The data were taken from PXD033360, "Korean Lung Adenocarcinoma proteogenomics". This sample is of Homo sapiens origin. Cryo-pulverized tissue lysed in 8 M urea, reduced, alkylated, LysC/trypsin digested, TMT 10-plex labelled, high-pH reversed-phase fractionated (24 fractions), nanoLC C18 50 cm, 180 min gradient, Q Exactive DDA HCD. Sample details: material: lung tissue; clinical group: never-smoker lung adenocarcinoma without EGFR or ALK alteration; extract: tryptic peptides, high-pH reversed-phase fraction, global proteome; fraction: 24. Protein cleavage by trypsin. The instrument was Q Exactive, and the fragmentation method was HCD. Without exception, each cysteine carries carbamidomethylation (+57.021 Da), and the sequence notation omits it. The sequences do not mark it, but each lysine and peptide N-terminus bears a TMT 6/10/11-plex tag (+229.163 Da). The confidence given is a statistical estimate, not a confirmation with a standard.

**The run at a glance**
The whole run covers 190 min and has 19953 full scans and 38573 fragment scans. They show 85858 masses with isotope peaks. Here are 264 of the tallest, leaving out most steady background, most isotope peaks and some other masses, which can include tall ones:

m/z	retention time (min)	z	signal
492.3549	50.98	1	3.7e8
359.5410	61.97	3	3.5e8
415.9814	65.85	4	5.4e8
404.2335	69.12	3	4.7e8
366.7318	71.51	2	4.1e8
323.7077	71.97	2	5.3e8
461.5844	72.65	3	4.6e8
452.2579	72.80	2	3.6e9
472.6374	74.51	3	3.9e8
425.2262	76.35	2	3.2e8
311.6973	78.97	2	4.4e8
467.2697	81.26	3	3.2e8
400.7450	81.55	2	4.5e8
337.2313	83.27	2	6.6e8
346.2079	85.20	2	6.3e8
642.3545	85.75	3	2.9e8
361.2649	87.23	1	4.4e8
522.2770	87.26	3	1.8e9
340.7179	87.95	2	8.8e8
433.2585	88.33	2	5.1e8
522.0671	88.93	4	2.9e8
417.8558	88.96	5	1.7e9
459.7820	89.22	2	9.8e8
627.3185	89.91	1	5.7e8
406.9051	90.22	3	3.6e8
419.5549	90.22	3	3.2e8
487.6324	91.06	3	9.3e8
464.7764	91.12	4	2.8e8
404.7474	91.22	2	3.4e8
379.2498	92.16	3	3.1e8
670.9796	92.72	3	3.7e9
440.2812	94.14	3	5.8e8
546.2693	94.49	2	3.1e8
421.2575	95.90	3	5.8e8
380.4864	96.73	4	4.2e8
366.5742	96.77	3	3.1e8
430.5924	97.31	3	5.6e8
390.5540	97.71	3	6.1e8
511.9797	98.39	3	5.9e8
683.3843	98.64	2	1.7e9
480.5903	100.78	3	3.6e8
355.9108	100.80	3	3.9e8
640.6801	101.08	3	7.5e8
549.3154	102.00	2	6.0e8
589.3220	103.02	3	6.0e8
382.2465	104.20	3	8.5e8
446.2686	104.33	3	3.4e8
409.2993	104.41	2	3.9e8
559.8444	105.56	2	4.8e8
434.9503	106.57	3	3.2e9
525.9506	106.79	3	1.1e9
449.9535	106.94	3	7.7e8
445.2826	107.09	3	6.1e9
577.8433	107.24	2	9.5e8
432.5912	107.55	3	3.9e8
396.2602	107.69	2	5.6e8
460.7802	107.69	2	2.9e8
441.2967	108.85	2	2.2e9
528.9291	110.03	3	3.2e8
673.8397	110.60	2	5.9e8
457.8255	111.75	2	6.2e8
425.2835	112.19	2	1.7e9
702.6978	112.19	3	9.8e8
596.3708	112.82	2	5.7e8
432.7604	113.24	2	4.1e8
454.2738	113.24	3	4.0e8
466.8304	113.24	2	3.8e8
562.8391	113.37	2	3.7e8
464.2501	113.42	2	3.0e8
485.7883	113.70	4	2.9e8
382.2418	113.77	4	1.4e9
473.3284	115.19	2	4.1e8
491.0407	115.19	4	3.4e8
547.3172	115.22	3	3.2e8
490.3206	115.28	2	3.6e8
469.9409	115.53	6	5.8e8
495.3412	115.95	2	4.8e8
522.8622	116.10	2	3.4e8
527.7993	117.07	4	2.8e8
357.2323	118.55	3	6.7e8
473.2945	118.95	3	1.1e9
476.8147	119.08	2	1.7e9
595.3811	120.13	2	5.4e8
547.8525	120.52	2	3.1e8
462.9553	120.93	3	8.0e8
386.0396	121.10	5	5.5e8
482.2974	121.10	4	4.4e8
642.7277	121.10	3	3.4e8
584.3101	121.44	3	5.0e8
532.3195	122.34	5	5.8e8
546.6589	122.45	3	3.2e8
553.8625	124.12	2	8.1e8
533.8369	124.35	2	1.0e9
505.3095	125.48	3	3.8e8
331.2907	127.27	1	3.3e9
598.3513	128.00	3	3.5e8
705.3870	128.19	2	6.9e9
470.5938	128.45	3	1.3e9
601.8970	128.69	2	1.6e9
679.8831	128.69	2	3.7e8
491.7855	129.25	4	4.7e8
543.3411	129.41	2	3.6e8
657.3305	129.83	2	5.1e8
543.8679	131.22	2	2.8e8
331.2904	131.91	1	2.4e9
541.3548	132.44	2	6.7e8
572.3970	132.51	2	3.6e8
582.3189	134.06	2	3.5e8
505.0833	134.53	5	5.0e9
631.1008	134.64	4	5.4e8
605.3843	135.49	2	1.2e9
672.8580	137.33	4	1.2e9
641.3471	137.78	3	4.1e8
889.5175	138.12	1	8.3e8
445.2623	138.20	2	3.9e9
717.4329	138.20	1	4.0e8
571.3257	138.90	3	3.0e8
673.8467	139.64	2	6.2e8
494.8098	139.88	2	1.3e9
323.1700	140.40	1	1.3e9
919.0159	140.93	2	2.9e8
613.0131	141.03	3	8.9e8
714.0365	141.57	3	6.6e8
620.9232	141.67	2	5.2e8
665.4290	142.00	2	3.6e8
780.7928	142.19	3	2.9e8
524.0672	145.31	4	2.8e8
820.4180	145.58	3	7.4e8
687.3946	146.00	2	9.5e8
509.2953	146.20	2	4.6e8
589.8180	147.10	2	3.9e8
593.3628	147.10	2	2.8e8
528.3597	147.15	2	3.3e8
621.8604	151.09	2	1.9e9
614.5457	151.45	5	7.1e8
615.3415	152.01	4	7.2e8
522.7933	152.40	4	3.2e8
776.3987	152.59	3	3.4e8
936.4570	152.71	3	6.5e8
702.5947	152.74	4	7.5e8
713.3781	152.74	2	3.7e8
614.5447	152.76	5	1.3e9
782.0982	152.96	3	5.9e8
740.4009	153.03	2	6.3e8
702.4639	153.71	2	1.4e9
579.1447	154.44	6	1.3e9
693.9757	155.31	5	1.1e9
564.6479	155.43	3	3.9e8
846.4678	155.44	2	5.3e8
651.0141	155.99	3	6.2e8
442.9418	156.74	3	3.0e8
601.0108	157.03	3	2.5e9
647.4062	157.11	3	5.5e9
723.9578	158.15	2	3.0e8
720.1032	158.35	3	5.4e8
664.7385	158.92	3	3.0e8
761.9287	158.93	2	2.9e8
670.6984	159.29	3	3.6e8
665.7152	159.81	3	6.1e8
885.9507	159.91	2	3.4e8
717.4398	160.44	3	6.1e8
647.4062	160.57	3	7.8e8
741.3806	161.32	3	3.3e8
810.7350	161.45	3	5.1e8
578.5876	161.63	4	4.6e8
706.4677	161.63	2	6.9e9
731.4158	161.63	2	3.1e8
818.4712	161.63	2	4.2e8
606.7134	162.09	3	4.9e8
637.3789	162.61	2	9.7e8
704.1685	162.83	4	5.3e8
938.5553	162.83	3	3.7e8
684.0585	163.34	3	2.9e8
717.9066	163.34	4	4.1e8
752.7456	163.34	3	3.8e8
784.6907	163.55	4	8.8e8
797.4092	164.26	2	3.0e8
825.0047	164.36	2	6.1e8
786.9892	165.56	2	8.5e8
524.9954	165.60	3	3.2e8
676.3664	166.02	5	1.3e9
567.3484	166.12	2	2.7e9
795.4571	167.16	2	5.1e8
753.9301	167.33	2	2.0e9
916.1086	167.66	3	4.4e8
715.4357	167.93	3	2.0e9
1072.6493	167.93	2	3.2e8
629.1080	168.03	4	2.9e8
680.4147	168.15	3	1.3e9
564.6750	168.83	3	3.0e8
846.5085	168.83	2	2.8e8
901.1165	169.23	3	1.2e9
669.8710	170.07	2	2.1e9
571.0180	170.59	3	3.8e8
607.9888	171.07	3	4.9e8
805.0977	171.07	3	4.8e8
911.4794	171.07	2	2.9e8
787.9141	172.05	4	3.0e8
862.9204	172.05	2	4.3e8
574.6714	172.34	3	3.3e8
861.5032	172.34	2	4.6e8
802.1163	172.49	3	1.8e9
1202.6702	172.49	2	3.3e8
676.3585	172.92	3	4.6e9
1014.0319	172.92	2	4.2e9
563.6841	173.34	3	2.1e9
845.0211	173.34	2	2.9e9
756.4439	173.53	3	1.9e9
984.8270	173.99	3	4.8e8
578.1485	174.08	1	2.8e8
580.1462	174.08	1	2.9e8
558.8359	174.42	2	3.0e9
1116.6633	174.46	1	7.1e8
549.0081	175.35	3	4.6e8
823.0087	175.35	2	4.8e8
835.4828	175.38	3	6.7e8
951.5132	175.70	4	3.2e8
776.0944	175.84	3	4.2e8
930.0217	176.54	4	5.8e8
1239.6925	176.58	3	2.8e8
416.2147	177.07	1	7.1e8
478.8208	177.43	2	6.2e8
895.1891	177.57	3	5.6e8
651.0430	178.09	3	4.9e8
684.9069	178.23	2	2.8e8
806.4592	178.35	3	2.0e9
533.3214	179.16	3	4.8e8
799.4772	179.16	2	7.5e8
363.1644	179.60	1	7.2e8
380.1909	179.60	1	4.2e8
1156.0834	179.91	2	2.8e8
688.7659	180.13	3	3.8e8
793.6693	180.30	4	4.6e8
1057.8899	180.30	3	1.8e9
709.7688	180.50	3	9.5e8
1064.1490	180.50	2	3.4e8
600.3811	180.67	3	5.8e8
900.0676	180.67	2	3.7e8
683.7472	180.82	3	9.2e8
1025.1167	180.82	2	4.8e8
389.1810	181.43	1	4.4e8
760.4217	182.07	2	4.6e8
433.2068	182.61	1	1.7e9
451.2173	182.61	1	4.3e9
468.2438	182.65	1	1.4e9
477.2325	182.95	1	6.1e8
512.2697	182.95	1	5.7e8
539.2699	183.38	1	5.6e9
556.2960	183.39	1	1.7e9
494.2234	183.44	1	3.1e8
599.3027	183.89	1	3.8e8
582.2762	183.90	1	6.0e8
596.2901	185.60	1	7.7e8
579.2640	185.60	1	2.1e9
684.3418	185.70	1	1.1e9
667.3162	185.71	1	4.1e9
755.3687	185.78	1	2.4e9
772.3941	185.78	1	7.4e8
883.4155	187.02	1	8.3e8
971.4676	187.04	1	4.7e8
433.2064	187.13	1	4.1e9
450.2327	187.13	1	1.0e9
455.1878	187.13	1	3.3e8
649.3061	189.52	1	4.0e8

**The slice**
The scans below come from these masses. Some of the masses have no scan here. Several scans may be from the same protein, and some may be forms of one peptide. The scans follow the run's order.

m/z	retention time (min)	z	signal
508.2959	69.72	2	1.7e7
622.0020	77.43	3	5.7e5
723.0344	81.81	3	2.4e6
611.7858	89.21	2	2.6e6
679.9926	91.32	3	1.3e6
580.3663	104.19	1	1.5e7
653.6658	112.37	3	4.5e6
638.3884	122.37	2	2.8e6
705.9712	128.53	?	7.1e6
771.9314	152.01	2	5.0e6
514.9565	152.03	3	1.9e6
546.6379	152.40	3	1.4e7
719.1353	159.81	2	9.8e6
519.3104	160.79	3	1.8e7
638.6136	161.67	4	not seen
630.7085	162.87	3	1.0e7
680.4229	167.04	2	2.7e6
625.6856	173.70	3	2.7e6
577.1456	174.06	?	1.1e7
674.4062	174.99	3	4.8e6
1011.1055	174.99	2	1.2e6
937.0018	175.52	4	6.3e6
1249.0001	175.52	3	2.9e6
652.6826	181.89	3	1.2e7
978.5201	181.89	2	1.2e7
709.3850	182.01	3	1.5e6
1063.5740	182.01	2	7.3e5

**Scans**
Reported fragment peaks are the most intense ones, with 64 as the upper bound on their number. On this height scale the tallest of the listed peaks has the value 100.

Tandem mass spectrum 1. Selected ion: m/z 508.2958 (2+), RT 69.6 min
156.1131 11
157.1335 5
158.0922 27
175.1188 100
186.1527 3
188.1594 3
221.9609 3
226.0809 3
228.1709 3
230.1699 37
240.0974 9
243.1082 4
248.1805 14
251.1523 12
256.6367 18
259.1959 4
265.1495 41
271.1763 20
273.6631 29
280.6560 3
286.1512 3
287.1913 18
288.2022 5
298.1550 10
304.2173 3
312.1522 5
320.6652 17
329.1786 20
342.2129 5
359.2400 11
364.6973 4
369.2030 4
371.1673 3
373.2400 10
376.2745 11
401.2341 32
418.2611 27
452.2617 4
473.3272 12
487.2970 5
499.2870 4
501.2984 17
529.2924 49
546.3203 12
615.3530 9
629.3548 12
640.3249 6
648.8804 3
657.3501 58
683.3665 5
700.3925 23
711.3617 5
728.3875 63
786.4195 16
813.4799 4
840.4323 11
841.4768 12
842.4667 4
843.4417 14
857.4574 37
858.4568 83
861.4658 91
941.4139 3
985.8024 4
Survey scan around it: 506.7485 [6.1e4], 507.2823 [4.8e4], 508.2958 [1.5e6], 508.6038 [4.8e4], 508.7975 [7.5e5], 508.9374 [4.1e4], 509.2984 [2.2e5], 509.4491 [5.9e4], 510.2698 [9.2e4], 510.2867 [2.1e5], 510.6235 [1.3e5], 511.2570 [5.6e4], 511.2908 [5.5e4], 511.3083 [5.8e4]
Peptide call: GNQQALR (almost certain)
Fragment annotation: 175.12 is y1+, 728.39 is b5+, 657.35 is b4+, 529.29 is b3+, 230.17 is intact tag, 401.23 is b2+, 158.09 is y1-NH3+, 700.39 is a5+, 271.18 is y2-NH3+, 287.19 is b1+, 501.30 is a3+, 629.35 is a4+, 841.48 is b6+, 359.24 is y3+, 373.24 is a2+, 615.35 is y5+, 640.32 is b4-NH3+, 342.21 is y3-NH3+, 711.36 is b5-NH3+, 288.20 is y2+, 487.30 is y4+, 499.29 is p-H2O++, 259.20 is a1+, 813.48 is a6+, 243.11 is internal NQ, 371.17 is internal NQQ

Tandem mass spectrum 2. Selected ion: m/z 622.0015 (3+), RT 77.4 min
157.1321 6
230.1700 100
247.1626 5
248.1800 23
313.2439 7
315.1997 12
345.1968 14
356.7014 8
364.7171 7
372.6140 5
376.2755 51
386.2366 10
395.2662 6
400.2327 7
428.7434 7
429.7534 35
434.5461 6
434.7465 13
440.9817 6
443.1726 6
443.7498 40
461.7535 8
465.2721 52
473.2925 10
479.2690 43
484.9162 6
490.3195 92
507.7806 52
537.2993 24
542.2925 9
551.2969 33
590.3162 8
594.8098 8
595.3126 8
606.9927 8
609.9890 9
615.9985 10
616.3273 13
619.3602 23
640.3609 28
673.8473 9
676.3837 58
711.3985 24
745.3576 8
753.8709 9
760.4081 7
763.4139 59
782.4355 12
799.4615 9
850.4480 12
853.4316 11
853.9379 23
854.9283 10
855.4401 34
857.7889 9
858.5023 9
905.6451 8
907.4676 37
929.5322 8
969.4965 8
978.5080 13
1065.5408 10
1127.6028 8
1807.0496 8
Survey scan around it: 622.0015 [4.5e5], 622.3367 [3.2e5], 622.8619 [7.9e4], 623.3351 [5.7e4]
Peptide call: DRGVAASAGSSGENK (almost certain)
Fragment annotation: 230.17 is intact tag, 490.32 is y2+, 763.41 is y5+, 676.38 is y4+, 507.78 is b9++, 376.28 is y1+, 479.27 is b8++, 443.75 is b7++, 907.47 is y7+, 551.30 is b10++, 640.36 is b4-NH3+, 711.40 is b5-NH3+, 619.36 is y3+, 345.20 is b1+, 978.51 is y8+, 434.75 is b7-H2O++, 616.33 is p-NH3+++, 850.45 is y6+, 782.44 is b6-NH3+, 616.00 is p-H2O+++, 1065.54 is y9+, 473.29 is y2-NH3+, 542.29 is b10-H2O++, 799.46 is b6+, 673.85 is y13-NH3++, 595.31 is y11-H2O++, 594.81 is b11++, 760.41 is y14++, 400.23 is b6++, 364.72 is b5++

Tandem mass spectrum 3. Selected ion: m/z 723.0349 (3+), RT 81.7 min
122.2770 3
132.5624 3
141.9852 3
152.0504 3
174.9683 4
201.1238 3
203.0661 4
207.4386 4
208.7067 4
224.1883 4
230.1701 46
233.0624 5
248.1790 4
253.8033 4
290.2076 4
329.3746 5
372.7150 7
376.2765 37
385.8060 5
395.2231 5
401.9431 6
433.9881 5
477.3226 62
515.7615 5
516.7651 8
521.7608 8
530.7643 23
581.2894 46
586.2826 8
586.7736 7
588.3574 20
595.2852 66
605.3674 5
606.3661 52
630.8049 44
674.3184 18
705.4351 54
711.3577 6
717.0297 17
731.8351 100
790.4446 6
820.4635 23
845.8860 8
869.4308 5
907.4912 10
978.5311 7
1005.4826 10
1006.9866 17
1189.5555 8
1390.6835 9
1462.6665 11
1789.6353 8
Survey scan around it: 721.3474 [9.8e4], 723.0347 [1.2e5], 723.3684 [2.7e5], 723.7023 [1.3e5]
Peptide call: QREENSSEASDVETK (almost certain)
Fragment annotation: 731.84 is b11++, 595.29 is b8++, 477.32 is y2+, 705.44 is y4+, 606.37 is y3+, 230.17 is intact tag, 630.80 is b9++, 376.28 is y1+, 820.46 is y5+, 530.76 is b7++, 588.36 is y3-H2O+, 674.32 is b10++, 717.03 is p-H2O+++, 1462.67 is b11+, 907.49 is y6+, 521.76 is b7-H2O++, 586.28 is b8-H2O++, 1189.56 is b8+, 845.89 is b13++, 978.53 is y7+, 586.77 is b8-NH3++, 869.43 is b5-NH3+, 203.07 is internal SD

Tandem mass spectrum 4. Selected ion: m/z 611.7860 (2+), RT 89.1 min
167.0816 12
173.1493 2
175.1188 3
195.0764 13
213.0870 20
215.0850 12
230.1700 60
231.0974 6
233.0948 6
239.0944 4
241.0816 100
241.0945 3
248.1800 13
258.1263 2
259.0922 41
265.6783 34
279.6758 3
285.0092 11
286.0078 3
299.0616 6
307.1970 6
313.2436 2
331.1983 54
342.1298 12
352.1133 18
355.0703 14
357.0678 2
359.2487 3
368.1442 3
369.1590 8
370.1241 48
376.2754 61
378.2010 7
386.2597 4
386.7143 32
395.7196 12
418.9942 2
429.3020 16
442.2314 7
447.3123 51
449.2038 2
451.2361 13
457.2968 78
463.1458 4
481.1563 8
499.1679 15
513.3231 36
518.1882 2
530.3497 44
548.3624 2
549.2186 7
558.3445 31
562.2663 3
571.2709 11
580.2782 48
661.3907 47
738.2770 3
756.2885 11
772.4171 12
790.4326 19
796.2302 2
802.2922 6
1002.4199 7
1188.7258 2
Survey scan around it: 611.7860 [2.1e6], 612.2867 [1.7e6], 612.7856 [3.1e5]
Peptide call: no peptide assigned

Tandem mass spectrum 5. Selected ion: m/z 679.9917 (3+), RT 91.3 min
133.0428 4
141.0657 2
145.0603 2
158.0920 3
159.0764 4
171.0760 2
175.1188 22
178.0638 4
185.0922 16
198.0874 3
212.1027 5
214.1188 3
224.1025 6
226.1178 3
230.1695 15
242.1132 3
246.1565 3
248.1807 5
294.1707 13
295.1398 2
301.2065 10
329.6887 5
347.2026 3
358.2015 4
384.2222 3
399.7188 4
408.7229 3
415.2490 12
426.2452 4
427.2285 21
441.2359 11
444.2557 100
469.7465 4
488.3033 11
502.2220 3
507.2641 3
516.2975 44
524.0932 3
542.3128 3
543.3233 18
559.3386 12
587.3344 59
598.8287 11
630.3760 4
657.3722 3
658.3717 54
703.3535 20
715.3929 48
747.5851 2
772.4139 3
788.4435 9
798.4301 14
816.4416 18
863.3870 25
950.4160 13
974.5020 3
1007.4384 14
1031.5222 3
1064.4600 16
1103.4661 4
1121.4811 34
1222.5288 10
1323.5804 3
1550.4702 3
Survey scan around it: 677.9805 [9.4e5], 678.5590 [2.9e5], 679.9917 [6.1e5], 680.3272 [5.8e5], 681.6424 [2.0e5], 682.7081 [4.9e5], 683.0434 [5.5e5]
Peptide call: ANTAAGTTGGGSCCVPTAR (almost certain)
Fragment annotation: 444.26 is y4+, 587.33 is b4+, 658.37 is b5+, 715.39 is b6+, 516.30 is b3+, 1121.48 is y11+, 863.39 is y7+, 175.12 is y1+, 427.23 is y4-NH3+, 703.35 is y6+, 543.32 is y5+, 816.44 is b7+, 1064.46 is y10+, 230.17 is intact tag, 1007.44 is y9+, 798.43 is b7-H2O+, 950.42 is y8+, 559.34 is a4+, 415.25 is b2+, 488.30 is a3+, 301.21 is b1+, 1222.53 is y12+, 788.44 is a7+, 630.38 is a5+, 159.08 is internal GT, 426.25 is y4-H2O+, 1103.47 is y11-H2O+, 133.04 is imm C(cam), 214.12 is y4-NH3++, 1323.58 is y13+, 974.50 is b9+, 158.09 is y1-NH3+, 1031.52 is b10+, 246.16 is y2+, 347.20 is y3+, 145.06 is internal GS, 141.07 is internal GT-H2O

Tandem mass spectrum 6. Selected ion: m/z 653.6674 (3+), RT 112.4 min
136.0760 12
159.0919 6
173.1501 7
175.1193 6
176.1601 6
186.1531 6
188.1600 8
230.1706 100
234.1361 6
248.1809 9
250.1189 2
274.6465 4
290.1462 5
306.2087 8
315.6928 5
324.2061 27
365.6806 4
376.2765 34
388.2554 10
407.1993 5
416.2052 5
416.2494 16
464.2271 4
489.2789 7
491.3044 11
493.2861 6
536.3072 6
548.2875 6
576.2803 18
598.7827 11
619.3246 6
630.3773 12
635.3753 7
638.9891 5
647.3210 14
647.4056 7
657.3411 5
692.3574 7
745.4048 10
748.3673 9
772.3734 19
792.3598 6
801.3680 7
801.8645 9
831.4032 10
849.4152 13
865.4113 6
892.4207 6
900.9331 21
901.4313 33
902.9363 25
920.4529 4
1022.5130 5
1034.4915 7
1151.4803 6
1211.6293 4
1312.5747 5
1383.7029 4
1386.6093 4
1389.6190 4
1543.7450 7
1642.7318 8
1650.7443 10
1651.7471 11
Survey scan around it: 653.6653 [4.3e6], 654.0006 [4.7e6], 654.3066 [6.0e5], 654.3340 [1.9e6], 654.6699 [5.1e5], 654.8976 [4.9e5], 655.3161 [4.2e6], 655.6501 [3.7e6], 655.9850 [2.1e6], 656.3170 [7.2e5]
Peptide call: WCATTANYDRDK (almost certain)
Fragment annotation: 230.17 is intact tag, 376.28 is y1+, 324.21 is y3++, 772.37 is y11++, 576.28 is b2+, 416.25 is b1+, 647.32 is b3+, 849.42 is b5+, 136.08 is imm Y, 630.38 is y3-NH3+, 491.30 is y2+, 388.26 is a1+, 831.40 is b5-H2O+, 745.40 is y4-NH3+, 748.37 is b4+, 647.41 is y3+, 1543.75 is y11+, 1034.49 is b7+, 692.36 is y10++, 159.09 is imm W, 548.29 is a2+, 619.32 is a3+, 792.36 is b11++, 315.69 is y3-NH3++, 1022.51 is y6-NH3+, 1312.57 is b9+, 1383.70 is y10+, 920.45 is b6+, 1211.63 is y8+

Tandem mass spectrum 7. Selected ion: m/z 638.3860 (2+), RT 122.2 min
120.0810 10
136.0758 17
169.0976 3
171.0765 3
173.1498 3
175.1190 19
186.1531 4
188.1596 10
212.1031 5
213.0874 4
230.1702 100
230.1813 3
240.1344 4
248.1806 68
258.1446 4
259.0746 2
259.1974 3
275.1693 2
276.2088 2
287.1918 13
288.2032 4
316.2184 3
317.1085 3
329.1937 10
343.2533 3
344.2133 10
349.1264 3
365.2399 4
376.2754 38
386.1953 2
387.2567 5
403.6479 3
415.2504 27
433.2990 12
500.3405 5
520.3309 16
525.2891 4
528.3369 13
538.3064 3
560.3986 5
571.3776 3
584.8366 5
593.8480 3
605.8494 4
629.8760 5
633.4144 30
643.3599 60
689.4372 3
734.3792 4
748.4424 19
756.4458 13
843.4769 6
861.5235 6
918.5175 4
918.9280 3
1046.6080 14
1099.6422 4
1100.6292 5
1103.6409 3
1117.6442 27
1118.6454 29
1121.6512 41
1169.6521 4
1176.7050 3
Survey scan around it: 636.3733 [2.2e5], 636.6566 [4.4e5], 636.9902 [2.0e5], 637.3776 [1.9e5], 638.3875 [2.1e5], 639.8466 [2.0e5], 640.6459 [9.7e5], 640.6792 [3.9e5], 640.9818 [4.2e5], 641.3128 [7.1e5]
Peptide call: GQLDLSGK (almost certain)
Fragment annotation: 230.17 is intact tag, 643.36 is b4+, 376.28 is y1+, 633.41 is y4+, 415.25 is b2+, 748.44 is y5+, 520.33 is y3+, 756.45 is b5+, 528.34 is b3+, 287.19 is b1+, 433.30 is y2+, 843.48 is b6+, 861.52 is y6+, 500.34 is a3+, 387.26 is a2+, 629.88 is p-NH3++, 240.13 is internal LSG-H2O, 258.14 is internal LSG, 259.20 is a1+

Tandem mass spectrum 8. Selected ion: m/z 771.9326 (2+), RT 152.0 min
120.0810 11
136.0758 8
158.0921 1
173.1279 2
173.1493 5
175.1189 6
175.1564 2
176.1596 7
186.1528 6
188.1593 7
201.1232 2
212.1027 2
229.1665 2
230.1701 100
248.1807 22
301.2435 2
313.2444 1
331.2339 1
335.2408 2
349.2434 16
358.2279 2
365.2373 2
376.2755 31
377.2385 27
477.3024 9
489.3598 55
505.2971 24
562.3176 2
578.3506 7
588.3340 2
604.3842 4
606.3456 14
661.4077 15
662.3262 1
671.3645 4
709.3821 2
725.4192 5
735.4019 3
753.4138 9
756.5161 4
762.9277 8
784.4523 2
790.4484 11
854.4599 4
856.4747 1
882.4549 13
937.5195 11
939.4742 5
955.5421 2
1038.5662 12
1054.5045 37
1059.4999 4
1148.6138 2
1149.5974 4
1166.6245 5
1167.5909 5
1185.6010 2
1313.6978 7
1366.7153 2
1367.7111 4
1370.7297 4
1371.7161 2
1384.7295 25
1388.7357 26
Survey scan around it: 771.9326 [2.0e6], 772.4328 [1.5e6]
Peptide call: FQTFEGDLK (almost certain)
Fragment annotation: 230.17 is intact tag, 489.36 is y2+, 1054.50 is b7+, 376.28 is y1+, 377.24 is b1+, 505.30 is b2+, 349.24 is a1+, 661.41 is y4+, 606.35 is b3+, 882.45 is b5+, 1038.57 is y7+, 790.45 is y5+, 120.08 is imm F, 937.52 is y6+, 477.30 is a2+, 753.41 is b4+, 762.93 is p-H2O++, 578.35 is a3+, 1166.62 is y8+, 939.47 is b6+, 725.42 is a4+, 1167.59 is b8+, 854.46 is a5+, 604.38 is y3+, 735.40 is b4-H2O+, 588.33 is b3-H2O+, 1148.61 is y8-H2O+

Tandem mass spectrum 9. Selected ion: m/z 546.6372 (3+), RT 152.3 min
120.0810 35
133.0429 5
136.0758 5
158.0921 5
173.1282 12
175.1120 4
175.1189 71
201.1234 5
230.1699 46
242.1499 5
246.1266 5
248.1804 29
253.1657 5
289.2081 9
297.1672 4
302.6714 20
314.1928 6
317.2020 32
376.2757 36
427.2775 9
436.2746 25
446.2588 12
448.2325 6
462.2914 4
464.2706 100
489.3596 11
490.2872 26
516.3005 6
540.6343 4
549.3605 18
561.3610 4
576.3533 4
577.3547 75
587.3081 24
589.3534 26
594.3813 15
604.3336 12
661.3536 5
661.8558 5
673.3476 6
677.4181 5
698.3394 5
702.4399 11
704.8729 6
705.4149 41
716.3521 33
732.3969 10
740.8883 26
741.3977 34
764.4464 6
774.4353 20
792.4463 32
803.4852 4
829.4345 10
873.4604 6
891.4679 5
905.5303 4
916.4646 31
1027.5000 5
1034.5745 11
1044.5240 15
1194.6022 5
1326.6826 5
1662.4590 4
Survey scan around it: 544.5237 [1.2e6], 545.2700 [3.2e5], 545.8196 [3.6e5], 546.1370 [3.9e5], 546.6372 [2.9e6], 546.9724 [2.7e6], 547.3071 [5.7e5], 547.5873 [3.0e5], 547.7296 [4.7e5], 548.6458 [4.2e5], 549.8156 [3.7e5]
Peptide call: SFLQSLECLRR (almost certain)
Fragment annotation: 464.27 is b2+, 577.35 is b3+, 175.12 is y1+, 230.17 is intact tag, 705.41 is b4+, 120.08 is imm F, 716.35 is y5-NH3+, 792.45 is b5+, 317.20 is b1+, 916.46 is y7-NH3+, 436.27 is a2+, 587.31 is y4-NH3+, 774.44 is b5-H2O+, 302.67 is y4++, 549.36 is a3+, 1044.52 is y8-NH3+, 604.33 is y4+, 173.13 is internal SL-CO, 446.26 is b2-H2O+, 1034.57 is b7+, 829.43 is y6-NH3+, 732.40 is b10++, 289.21 is a1+, 427.28 is y3-NH3+, 314.19 is y2-NH3+, 764.45 is a5+, 133.04 is imm C(cam), 661.86 is y10++ isotope, 661.35 is y10++, 242.15 is internal LQ, 1194.60 is b8+, 677.42 is a4+, 201.12 is internal SL, 158.09 is y1-NH3+, 540.63 is p-H2O+++, 905.53 is b6+

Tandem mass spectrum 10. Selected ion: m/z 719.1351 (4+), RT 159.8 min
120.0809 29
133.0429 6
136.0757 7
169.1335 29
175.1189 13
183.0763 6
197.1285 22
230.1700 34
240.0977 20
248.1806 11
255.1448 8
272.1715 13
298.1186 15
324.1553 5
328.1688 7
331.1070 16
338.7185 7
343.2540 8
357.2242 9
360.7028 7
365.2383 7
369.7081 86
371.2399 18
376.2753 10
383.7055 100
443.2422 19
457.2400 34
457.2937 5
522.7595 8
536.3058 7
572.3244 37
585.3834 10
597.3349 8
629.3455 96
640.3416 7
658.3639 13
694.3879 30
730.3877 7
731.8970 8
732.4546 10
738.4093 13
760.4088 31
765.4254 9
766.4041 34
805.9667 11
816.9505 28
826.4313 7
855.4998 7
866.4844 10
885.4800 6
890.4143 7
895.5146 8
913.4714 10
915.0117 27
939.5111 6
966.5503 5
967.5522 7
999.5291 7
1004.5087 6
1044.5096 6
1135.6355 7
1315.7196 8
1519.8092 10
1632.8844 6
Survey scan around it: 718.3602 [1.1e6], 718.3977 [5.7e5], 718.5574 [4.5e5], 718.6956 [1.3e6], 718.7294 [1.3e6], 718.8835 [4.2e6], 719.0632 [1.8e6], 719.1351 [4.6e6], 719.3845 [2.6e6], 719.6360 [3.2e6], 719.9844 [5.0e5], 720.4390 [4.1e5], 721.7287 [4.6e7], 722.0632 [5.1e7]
Peptide call: not identified

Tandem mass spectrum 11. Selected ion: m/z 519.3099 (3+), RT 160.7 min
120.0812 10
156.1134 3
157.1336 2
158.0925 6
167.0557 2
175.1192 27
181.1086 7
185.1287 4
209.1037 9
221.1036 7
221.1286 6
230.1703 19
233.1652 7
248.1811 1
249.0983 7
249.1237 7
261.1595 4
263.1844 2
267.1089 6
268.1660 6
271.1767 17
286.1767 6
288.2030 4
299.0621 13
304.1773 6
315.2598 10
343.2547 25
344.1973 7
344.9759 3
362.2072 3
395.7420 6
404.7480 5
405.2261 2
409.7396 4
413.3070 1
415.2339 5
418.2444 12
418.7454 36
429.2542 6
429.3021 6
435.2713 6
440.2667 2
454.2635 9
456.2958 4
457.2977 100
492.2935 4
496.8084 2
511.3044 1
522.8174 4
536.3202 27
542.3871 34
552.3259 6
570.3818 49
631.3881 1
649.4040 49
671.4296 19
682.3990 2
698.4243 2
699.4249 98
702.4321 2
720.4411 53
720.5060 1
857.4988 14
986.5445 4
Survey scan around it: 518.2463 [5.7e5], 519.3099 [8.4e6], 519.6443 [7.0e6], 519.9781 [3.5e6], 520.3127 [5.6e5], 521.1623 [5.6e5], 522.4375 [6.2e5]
Peptide call: INIEHALTFLR (almost certain)
Fragment annotation: 457.30 is b2+, 699.42 is b4+, 720.44 is y6+, 570.38 is b3+, 649.40 is y5+, 418.75 is b5++, 542.39 is a3+, 175.12 is y1+, 536.32 is y4+, 343.25 is b1+, 230.17 is intact tag, 671.43 is a4+, 271.18 is y2-NH3+, 857.50 is y7+, 418.24 is y3-NH3+, 120.08 is imm F, 315.26 is a1+, 209.10 is internal HA, 454.26 is b6++, 233.17 is internal FL-CO, 249.10 is internal EH-H2O, 181.11 is internal HA-CO, 249.12 is internal TF, 344.20 is internal LTF-H2O, 221.13 is internal TF-CO, 429.25 is y7++, 286.18 is internal ALT, 267.11 is internal EH, 552.33 is b8-H2O++, 429.30 is a2+, 268.17 is internal ALT-H2O, 435.27 is y3+, 158.09 is y1-NH3+, 185.13 is internal AL, 261.16 is internal FL, 986.54 is y8+, 288.20 is y2+, 409.74 is b5-H2O++, 362.21 is internal LTF, 702.43 is y6-H2O+, 440.27 is b2-NH3+, 157.13 is internal AL-CO, 682.40 is b4-NH3+, 405.23 is y10+++, 631.39 is y5-H2O+

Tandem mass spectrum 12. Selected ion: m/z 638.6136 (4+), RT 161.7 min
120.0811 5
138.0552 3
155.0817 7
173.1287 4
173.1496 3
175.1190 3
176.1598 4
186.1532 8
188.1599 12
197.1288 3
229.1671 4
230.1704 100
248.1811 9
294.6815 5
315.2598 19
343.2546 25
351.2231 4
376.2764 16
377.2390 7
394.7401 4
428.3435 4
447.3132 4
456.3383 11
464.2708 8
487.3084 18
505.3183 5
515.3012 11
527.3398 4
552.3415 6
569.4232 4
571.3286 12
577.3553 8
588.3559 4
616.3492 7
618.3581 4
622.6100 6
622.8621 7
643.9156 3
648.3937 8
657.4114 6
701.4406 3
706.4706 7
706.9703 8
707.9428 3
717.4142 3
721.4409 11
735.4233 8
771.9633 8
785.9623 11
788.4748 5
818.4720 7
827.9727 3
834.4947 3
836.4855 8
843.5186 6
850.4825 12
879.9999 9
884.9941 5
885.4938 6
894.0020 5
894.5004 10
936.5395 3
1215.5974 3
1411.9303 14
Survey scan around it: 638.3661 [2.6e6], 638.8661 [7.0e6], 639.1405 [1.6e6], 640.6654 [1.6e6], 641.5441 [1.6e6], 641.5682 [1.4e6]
Peptide call: FSLASVLRPLQEESIM[Oxidation]EK (almost certain)
Fragment annotation: 230.17 is intact tag, 487.31 is y2-H2O+, 376.28 is y1+, 850.48 is b13++, 785.96 is b12++, 721.44 is b11++, 894.50 is b14++ isotope, 735.42 is b5+, 577.36 is b3+, 648.39 is b4+, 464.27 is b2+, 377.24 is b1+, 622.86 is p-CH4SO++++ isotope, 622.61 is p-CH4SO++++, 657.41 is b10++, 885.49 is b14-NH3++, 552.34 is b8++, 120.08 is imm F, 788.47 is y5-CH4SO+, 894.00 is b14++, 505.32 is y2+, 884.99 is b14-H2O++, 588.36 is y3-CH4SO+, 701.44 is y4-CH4SO+, 717.41 is b5-H2O+, 834.49 is b6+

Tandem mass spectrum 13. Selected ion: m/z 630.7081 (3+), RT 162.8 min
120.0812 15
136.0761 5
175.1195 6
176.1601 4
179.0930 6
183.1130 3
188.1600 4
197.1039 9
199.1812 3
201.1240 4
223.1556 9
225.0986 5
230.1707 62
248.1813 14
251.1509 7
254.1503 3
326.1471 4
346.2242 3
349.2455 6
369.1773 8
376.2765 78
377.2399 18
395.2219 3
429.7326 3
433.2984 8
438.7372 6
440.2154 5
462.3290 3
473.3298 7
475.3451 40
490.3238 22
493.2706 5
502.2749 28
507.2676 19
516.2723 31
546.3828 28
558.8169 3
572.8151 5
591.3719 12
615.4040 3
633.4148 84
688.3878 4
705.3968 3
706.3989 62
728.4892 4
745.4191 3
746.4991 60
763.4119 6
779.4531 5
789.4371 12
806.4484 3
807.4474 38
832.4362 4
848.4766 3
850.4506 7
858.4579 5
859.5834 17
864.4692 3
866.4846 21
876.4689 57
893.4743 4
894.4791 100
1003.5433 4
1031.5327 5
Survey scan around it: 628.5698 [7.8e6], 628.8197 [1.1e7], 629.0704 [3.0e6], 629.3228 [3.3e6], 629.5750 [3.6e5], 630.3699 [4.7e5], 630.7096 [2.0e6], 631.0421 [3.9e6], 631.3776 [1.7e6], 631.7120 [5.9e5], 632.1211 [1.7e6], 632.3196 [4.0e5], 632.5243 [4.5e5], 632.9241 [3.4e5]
Peptide call: FLTDTSHLLSAVK (almost certain)
Fragment annotation: 894.48 is b6+, 633.41 is y4+, 376.28 is y1+, 230.17 is intact tag, 706.40 is b4+, 746.50 is y5+, 876.47 is b6-H2O+, 475.35 is y2+, 807.45 is b5+, 516.27 is b7++, 546.38 is y3+, 490.32 is b2+, 866.48 is a6+, 507.27 is b7-H2O++, 377.24 is b1+, 859.58 is y6+, 120.08 is imm F, 789.44 is b5-H2O+, 591.37 is b3+, 223.16 is internal HL-CO, 197.10 is internal SH-CO, 251.15 is internal HL, 349.25 is a1+, 572.82 is b8++, 779.45 is a5+, 1031.53 is b7+, 225.10 is internal SH, 728.49 is y5-H2O+, 688.39 is b4-H2O+, 326.15 is internal TSH, 1003.54 is a7+, 201.12 is internal LS, 462.33 is a2+, 615.40 is y4-H2O+, 183.11 is internal LS-H2O

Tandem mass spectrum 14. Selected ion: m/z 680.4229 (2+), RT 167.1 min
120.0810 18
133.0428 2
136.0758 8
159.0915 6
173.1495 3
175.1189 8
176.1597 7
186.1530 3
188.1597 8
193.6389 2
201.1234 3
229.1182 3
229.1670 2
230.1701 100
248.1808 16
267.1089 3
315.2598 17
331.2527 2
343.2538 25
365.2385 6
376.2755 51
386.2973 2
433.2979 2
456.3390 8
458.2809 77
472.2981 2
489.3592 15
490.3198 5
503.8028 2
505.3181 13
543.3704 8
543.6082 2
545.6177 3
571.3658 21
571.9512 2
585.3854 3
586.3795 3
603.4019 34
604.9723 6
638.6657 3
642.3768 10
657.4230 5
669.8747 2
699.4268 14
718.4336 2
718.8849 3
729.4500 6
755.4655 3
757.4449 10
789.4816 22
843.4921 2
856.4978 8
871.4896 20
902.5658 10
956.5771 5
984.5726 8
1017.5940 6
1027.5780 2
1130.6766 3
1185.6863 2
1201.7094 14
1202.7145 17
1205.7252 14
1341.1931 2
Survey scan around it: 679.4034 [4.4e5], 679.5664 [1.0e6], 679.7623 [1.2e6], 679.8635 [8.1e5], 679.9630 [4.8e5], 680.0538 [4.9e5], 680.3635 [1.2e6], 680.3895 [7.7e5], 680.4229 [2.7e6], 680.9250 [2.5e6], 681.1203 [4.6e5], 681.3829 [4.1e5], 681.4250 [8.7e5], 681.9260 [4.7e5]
Peptide call: LDIWNIK (almost certain)
Fragment annotation: 230.17 is intact tag, 458.28 is b2+, 376.28 is y1+, 603.40 is y3+, 343.25 is b1+, 789.48 is y4+, 571.37 is b3+, 871.49 is b5+, 315.26 is a1+, 489.36 is y2+, 757.44 is b4+, 902.57 is y5+, 984.57 is b6+, 543.37 is a3+, 729.45 is a4+, 159.09 is imm W, 1017.59 is y6+, 956.58 is a6+, 586.38 is y3-NH3+, 201.12 is internal DI-CO, 229.12 is internal DI, 843.49 is a5+

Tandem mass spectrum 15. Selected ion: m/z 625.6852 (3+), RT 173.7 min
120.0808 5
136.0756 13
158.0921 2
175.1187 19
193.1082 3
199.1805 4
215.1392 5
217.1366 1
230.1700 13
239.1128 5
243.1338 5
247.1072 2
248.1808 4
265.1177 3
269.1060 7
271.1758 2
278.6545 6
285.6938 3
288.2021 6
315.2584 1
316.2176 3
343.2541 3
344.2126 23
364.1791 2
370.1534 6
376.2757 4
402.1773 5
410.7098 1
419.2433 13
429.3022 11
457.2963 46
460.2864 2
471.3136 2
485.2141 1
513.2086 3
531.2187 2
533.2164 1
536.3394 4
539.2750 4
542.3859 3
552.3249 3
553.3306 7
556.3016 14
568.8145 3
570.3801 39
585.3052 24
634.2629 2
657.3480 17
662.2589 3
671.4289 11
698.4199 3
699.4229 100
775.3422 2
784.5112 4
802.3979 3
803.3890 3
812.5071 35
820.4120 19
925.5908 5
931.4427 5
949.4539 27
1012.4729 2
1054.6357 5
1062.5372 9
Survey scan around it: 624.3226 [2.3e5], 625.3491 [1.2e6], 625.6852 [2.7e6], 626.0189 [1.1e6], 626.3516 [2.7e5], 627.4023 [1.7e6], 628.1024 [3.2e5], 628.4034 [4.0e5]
Peptide call: NLLELIEYTHMLR with an M+1 precursor (almost certain)
Fragment annotation: 699.42 is b4+, 457.30 is b2+, 570.38 is b3+, 812.51 is b5+, 949.45 is y7+, 344.21 is b1+, 820.41 is y6+, 175.12 is y1+, 657.35 is y5+, 556.30 is y4+, 230.17 is intact tag, 136.08 is imm Y, 419.24 is y3+, 429.30 is a2+, 671.43 is a4+, 1062.54 is y8+, 269.11 is internal HM, 288.20 is y2+, 278.65 is y4++, 370.15 is internal THM, 931.44 is y7-H2O+, 243.13 is internal LE, 1054.64 is b7+, 925.59 is b6+, 239.11 is internal TH, 402.18 is internal YTH, 215.14 is internal LE-CO, 784.51 is a5+, 539.28 is y4-NH3+, 265.12 is internal YT, 542.39 is a3+, 316.22 is a1+, 803.39 is y6-NH3+, 802.40 is y6-H2O+, 158.09 is y1-NH3+, 271.18 is y2-NH3+, 531.22 is internal EYTH, 247.11 is internal YT-H2O, 410.71 is y6++, 533.22 is internal YTHM

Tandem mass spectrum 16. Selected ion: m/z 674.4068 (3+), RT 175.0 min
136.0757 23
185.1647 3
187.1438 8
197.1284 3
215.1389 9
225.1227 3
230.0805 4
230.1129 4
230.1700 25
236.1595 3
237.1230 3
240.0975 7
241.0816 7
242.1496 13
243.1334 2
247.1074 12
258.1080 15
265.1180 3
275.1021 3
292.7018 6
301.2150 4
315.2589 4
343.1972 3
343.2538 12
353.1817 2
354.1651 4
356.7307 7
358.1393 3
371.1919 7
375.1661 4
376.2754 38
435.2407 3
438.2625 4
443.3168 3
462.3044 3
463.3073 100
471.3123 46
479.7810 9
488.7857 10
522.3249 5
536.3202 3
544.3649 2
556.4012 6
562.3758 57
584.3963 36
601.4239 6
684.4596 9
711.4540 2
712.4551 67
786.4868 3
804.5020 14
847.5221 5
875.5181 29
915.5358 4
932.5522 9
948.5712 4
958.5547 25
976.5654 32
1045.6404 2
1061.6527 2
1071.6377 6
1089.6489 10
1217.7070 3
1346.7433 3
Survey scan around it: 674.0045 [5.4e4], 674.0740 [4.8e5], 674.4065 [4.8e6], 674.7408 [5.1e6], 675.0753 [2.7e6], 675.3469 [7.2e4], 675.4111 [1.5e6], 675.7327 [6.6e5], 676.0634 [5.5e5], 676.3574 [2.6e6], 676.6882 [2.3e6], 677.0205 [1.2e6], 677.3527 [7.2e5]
Peptide call: LQLQYTLQELVSK (almost certain)
Fragment annotation: 463.31 is y2+, 712.46 is b4+, 562.38 is y3+, 471.31 is b2+, 376.28 is y1+, 584.40 is b3+, 976.57 is b6+, 875.52 is b5+, 230.17 is intact tag, 958.55 is b6-H2O+, 136.08 is imm Y, 258.11 is internal QE, 804.50 is y5+, 242.15 is internal QL, 247.11 is internal YT-H2O, 343.25 is b1+, 1089.65 is b7+, 684.46 is a4+, 932.55 is y6+, 215.14 is internal TL, 187.14 is internal TL-CO, 240.10 is internal QE-H2O, 371.19 is internal LQE, 556.40 is a3+, 1071.64 is b7-H2O+, 847.52 is a5+, 315.26 is a1+, 948.57 is a6+, 915.54 is y6-NH3+, 230.11 is internal QE-CO, 265.12 is internal YT, 786.49 is y5-H2O+, 443.32 is a2+, 1217.71 is b8+, 237.12 is internal YT-CO, 1346.74 is b9+, 225.12 is internal EL-H2O, 197.13 is internal TL-H2O, 343.20 is internal TLQ, 1045.64 is y7+, 353.18 is internal LQE-H2O, 243.13 is internal EL, 544.36 is y3-H2O+, 1061.65 is a7+

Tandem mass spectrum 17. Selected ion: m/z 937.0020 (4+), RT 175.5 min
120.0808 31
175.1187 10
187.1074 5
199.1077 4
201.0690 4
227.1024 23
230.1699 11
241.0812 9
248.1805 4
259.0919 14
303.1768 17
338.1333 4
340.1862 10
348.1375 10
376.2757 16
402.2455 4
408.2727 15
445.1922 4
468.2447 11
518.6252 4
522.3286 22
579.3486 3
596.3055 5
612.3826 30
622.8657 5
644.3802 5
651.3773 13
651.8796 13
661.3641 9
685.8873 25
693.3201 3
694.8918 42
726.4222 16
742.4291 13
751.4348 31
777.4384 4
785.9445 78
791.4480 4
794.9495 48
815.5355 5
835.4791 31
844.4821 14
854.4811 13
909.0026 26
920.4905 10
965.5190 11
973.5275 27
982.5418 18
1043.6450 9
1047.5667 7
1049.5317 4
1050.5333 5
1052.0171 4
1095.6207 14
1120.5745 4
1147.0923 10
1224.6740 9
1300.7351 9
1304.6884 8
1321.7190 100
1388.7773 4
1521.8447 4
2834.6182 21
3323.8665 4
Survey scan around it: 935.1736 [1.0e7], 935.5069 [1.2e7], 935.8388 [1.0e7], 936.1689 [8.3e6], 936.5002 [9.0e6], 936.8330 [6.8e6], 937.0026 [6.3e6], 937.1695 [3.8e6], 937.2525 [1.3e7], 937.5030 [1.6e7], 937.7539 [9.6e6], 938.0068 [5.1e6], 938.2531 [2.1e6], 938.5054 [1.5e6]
Peptide call: KLDLDNSGSLSVEEFMSLPELQQNPLVQR (almost certain)
Fragment annotation: 1321.72 is y11+, 785.94 is b11-H2O++, 794.95 is b11++, 694.89 is b9++, 835.48 is b12-H2O++, 120.08 is imm F, 751.43 is b10++, 612.38 is y5+, 973.53 is b14++, 909.00 is b13++, 685.89 is b9-H2O++, 227.10 is internal PE, 522.33 is b5++, 982.54 is y8+, 303.18 is y2+, 726.42 is y6+, 408.27 is b3++, 844.48 is b12++, 1095.62 is y9+, 259.09 is internal EE, 742.43 is b10-H2O++, 651.88 is b8++ isotope, 651.38 is b8++, 854.48 is y7+, 965.52 is y8-NH3+, 230.17 is intact tag, 468.24 is internal PELQ, 340.19 is internal LPE, 175.12 is y1+, 1147.09 is b17-H2O++, 1224.67 is y10+, 241.08 is internal EE-H2O, 661.36 is y11++, 1043.65 is b5+, 1304.69 is y11-NH3+, 622.87 is b7++, 596.31 is internal PELQQ, 815.54 is b3+, 187.11 is internal SV, 402.25 is y3+, 1521.84 is y13+, 445.19 is internal SVEE, 1388.78 is b9+, 199.11 is internal PE-CO, 579.35 is b6++

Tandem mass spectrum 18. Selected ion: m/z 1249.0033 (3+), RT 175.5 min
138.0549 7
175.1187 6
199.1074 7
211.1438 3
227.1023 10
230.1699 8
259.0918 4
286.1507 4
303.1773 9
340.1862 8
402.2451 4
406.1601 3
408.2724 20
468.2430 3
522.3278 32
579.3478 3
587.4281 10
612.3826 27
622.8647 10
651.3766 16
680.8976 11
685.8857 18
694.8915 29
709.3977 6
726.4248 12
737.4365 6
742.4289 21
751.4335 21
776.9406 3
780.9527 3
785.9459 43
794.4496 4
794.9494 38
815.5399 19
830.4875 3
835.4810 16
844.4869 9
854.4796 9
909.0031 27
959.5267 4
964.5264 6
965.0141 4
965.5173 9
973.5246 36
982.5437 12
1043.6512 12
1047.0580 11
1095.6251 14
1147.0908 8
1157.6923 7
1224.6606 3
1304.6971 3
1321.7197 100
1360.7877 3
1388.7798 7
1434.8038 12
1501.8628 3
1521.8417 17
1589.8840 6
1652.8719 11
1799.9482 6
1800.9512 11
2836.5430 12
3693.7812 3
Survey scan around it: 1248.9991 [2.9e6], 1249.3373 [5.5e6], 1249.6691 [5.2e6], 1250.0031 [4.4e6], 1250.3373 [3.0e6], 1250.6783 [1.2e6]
Same neutral mass as scan 17, in a different charge state and at about the same time. Shared peaks include that scan's y5+, y6+, y7+, y8+, y9+, y10+, y11+ and y13+.
Peptide call: KLDLDNSGSLSVEEFMSLPELQQNPLVQR (almost certain)
Fragment annotation: 1321.72 is y11+, 785.95 is b11-H2O++, 794.95 is b11++, 973.52 is b14++, 522.33 is b5++, 694.89 is b9++, 612.38 is y5+, 909.00 is b13++, 751.43 is b10++, 742.43 is b10-H2O++, 408.27 is b3++, 815.54 is b3+, 685.89 is b9-H2O++, 1521.84 is y13+, 835.48 is b12-H2O++, 651.38 is b8++, 1095.63 is y9+, 1434.80 is y12+, 982.54 is y8+, 726.42 is y6+, 1043.65 is b5+, 1800.95 is y15+ isotope, 1047.06 is b15++, 1652.87 is y14+, 227.10 is internal PE, 622.86 is b7++, 587.43 is b1+, 303.18 is y2+, 844.49 is b12++, 854.48 is y7+, 965.52 is y8-NH3+, 230.17 is intact tag, 340.19 is internal LPE, 1147.09 is b17-H2O++, 1388.78 is b9+, 1157.69 is b6+, 199.11 is internal PE-CO, 964.53 is b14-H2O++, 1799.95 is y15+, 175.12 is y1+, 709.40 is y6-NH3+, 259.09 is internal EE, 402.25 is y3+, 286.15 is y2-NH3+, 468.24 is internal PELQ, 406.16 is internal EEF, 1224.66 is y10+, 1360.79 is a9+, 579.35 is b6++, 1304.70 is y11-NH3+, 211.14 is internal LP, 1501.86 is b10+

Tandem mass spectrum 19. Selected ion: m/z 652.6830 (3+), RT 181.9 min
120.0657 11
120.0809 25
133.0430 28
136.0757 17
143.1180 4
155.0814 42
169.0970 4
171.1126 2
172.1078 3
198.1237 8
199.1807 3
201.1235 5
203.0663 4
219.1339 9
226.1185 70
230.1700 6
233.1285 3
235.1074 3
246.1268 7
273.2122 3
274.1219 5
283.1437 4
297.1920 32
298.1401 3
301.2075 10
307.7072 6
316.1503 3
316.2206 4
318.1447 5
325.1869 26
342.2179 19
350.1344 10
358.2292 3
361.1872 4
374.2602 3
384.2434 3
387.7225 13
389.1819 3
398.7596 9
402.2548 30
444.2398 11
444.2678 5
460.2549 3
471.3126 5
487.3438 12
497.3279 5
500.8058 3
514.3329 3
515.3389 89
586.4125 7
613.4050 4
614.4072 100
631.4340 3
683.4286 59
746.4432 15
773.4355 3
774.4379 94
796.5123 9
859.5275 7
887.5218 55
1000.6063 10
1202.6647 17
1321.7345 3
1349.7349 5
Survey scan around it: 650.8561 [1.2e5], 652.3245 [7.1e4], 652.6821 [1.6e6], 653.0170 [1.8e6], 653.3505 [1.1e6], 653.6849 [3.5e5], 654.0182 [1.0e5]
Peptide call: ATLVCLISDFYPGAVT (almost certain)
Fragment annotation: 614.41 is b4+, 774.44 is b5+, 515.34 is b3+, 226.12 is internal PGA, 887.52 is b6+, 155.08 is internal PG, 402.25 is b2+, 133.04 is imm C(cam), 325.19 is internal PGAV, 120.08 is imm F, 136.08 is imm Y, 1202.66 is b9+, 746.44 is a5+, 487.34 is a3+, 120.07 is y1+, 1000.61 is b7+, 350.13 is internal SDF, 301.21 is b1+, 219.13 is y2+, 586.41 is a4+, 859.53 is a6+, 246.13 is internal CL-CO, 230.17 is intact tag, 318.14 is internal YPG, 201.12 is y2-H2O+, 497.33 is b3-H2O+, 274.12 is internal CL, 1349.73 is b10+, 203.07 is internal SD, 143.12 is internal AV-CO, 389.18 is internal YPGA, 384.24 is b2-H2O+, 273.21 is a1+, 298.14 is internal ISD-H2O, 374.26 is a2+, 316.15 is internal ISD, 1321.73 is a10+, 171.11 is internal AV

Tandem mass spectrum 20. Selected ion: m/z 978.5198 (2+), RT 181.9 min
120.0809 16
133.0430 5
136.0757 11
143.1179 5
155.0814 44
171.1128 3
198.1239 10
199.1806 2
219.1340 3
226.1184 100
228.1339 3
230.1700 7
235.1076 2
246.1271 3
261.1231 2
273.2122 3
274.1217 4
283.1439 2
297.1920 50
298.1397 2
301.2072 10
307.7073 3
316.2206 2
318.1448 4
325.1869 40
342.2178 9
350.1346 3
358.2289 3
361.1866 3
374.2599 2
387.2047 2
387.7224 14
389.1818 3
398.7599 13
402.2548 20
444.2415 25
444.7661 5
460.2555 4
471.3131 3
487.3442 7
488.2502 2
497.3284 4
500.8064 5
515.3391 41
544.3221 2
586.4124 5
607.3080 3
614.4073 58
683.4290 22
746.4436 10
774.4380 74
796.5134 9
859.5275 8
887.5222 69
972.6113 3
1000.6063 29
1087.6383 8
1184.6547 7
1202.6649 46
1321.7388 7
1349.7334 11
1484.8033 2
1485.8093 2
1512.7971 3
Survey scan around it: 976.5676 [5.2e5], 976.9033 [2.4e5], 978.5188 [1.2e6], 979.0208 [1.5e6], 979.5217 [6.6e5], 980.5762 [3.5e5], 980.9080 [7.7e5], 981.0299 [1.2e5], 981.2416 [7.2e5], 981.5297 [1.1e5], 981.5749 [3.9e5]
The same neutral mass as scan 19, in a different charge state and at about the same time. The peaks in common include that scan's b3+, b4+, b5+, b6+, b7+, b9+, b10+ and y2+.
Peptide call: ATLVCLISDFYPGAVT (almost certain)
Fragment annotation: 226.12 is internal PGA, 774.44 is b5+, 887.52 is b6+, 614.41 is b4+, 1202.66 is b9+, 155.08 is internal PG, 515.34 is b3+, 325.19 is internal PGAV, 1000.61 is b7+, 444.24 is y5+, 402.25 is b2+, 120.08 is imm F, 1349.73 is b10+, 136.08 is imm Y, 746.44 is a5+, 301.21 is b1+, 859.53 is a6+, 1087.64 is b8+, 487.34 is a3+, 230.17 is intact tag, 1184.65 is b9-H2O+, 1321.74 is a10+, 586.41 is a4+, 133.04 is imm C(cam), 143.12 is internal AV-CO, 318.14 is internal YPG, 274.12 is internal CL, 497.33 is b3-H2O+, 389.18 is internal YPGA, 228.13 is internal GAV, 273.21 is a1+, 972.61 is a7+, 171.11 is internal AV, 219.13 is y2+, 350.13 is internal SDF, 1512.80 is b11+, 246.13 is internal CL-CO, 607.31 is y6+, 374.26 is a2+, 1485.81 is a11+ isotope, 1484.80 is a11+, 387.20 is internal CLI, 261.12 is internal YP

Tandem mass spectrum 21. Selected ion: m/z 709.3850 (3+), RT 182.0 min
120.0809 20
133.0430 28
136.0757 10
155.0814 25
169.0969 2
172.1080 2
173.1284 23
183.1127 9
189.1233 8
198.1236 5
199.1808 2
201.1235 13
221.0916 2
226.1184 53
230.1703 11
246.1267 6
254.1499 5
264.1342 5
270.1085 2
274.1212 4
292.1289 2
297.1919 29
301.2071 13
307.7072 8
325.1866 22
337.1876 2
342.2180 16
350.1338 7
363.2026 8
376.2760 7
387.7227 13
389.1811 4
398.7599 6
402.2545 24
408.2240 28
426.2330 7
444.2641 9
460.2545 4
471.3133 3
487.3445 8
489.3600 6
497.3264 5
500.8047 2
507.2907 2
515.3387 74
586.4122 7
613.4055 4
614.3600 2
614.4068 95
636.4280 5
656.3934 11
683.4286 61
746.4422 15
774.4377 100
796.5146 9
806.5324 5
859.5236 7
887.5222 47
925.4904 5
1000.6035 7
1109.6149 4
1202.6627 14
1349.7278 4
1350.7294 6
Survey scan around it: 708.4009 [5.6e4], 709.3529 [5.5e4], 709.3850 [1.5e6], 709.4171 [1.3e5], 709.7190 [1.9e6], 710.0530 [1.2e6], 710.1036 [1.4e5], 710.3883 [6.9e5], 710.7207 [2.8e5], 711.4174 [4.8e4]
Relative to scan 19, the neutral mass is about 170.11 Da heavier. The peaks in common include scan 19's b2+, b3+, b4+, b5+, b6+, b7+, b9+ and b10+.
Peptide call: ATLVCLISDFYPGAVTVA (almost certain)
Fragment annotation: 774.44 is b5+, 614.41 is b4+, 515.34 is b3+, 226.12 is internal PGA, 887.52 is b6+, 133.04 is imm C(cam), 155.08 is internal PG, 402.25 is b2+, 173.13 is internal IS-CO, 325.19 is internal PGAV, 120.08 is imm F, 746.44 is a5+, 1202.66 is b9+, 201.12 is internal IS, 301.21 is b1+, 230.17 is intact tag, 136.08 is imm Y, 183.11 is internal IS-H2O, 189.12 is y2+, 487.34 is a3+, 1000.60 is b7+, 426.23 is internal PGAVT, 586.41 is a4+, 350.13 is internal SDF, 859.52 is a6+, 246.13 is internal CL-CO, 1350.73 is b10+ isotope, 497.33 is b3-H2O+, 1349.73 is b10+, 274.12 is internal CL, 389.18 is internal YPGA

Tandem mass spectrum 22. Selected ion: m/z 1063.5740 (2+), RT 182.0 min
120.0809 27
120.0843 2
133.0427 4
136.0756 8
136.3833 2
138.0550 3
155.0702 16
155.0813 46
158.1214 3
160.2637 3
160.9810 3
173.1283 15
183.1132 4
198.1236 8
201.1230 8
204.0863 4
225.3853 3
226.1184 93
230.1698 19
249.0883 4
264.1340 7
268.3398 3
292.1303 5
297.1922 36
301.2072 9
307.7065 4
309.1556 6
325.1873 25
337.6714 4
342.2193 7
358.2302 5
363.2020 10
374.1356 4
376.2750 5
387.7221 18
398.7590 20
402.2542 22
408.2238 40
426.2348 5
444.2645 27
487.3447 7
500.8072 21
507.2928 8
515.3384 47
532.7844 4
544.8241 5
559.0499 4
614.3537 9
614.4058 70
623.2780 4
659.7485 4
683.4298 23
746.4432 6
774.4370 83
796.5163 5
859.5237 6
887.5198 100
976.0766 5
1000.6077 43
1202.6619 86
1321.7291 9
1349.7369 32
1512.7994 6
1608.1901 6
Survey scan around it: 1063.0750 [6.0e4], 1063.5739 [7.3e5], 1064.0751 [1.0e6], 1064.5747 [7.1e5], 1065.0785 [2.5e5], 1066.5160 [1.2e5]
Same neutral mass as scan 21, at another charge and at about the same time. Recurring here: scan 21's b2+, b3+, b4+, b5+, b6+, b7+, b9+ and b10+.
Peptide call: ATLVCLISDFYPGAVTVA (almost certain)
Fragment annotation: 887.52 is b6+, 226.12 is internal PGA, 1202.66 is b9+, 774.44 is b5+, 614.41 is b4+, 515.34 is b3+, 155.08 is internal PG, 1000.61 is b7+, 1349.74 is b10+, 120.08 is imm F, 325.19 is internal PGAV, 402.25 is b2+, 230.17 is intact tag, 173.13 is internal IS-CO, 614.35 is y7+, 1321.73 is a10+, 301.21 is b1+, 136.08 is imm Y, 201.12 is internal IS, 487.34 is a3+, 746.44 is a5+, 1512.80 is b11+, 859.52 is a6+, 426.23 is internal PGAVT, 183.11 is internal IS-H2O, 133.04 is imm C(cam)

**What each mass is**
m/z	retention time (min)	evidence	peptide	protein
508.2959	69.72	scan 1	GNQQALR	TCIRG1
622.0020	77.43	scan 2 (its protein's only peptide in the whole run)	DRGVAASAGSSGENK	RFC4 (rests on one peptide)
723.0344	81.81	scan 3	QREENSSEASDVETK	SYNE2
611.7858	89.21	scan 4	not assigned	-
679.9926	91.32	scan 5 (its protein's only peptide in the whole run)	ANTAAGTTGGGSCCVPTAR	INHBC (rests on one peptide)
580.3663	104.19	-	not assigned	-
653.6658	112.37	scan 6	WCATTANYDRDK	MMP9
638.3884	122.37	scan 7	GQLDLSGK	TFG
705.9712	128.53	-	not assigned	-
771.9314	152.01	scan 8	FQTFEGDLK	MMP9
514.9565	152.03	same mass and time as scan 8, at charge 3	FQTFEGDLK	MMP9
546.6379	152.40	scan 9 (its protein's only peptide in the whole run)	SFLQSLECLRR	C11orf96 (rests on one peptide)
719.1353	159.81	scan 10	not assigned	-
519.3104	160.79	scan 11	INIEHALTFLR	SYNE2
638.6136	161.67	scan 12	FSLASVLRPLQEESIM[Oxidation]EK	SYNE2
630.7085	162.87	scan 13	FLTDTSHLLSAVK	SYNE2
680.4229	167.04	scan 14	LDIWNIK	SYNE2
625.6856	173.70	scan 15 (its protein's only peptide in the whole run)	NLLELIEYTHMLR with an M+1 precursor	ATP6V0A2 (rests on one peptide)
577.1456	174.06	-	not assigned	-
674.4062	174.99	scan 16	LQLQYTLQELVSK	SYNE2
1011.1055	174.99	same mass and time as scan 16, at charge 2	LQLQYTLQELVSK	SYNE2
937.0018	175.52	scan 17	KLDLDNSGSLSVEEFMSLPELQQNPLVQR	PPP3R1
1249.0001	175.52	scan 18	KLDLDNSGSLSVEEFMSLPELQQNPLVQR	PPP3R1
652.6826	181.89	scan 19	ATLVCLISDFYPGAVT	Immunoglobulin lambda-1 light chain (P0DOX8) (or a close relative)
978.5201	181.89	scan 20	ATLVCLISDFYPGAVT	Immunoglobulin lambda-1 light chain (P0DOX8) (or a close relative)
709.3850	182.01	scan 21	ATLVCLISDFYPGAVTVA	Immunoglobulin lambda-1 light chain (P0DOX8) (or a close relative)
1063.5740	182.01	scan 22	ATLVCLISDFYPGAVTVA	Immunoglobulin lambda-1 light chain (P0DOX8) (or a close relative)

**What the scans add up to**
- Scans 3, 11, 12, 13, 14 and 16: 6 peptides of Nesprin-2 (SYNE2, Q8WXH0). These scans cover residues 92-102, 502-508, 1089-1106, 3215-3229, 3327-3339 and 5715-5727 of its 6885 residues.
- Scans 6 and 8: 2 peptides of Matrix metalloproteinase-9 (MMP9, P14780). These scans cover residues 107-115 and 313-324 of its 707 residues.
- Scans 19, 20, 21 and 22: 2 peptides of Immunoglobulin lambda-1 light chain (P0DOX8). These scans cover residues 134-151 of its 216 residues. Each could also come from a close relative.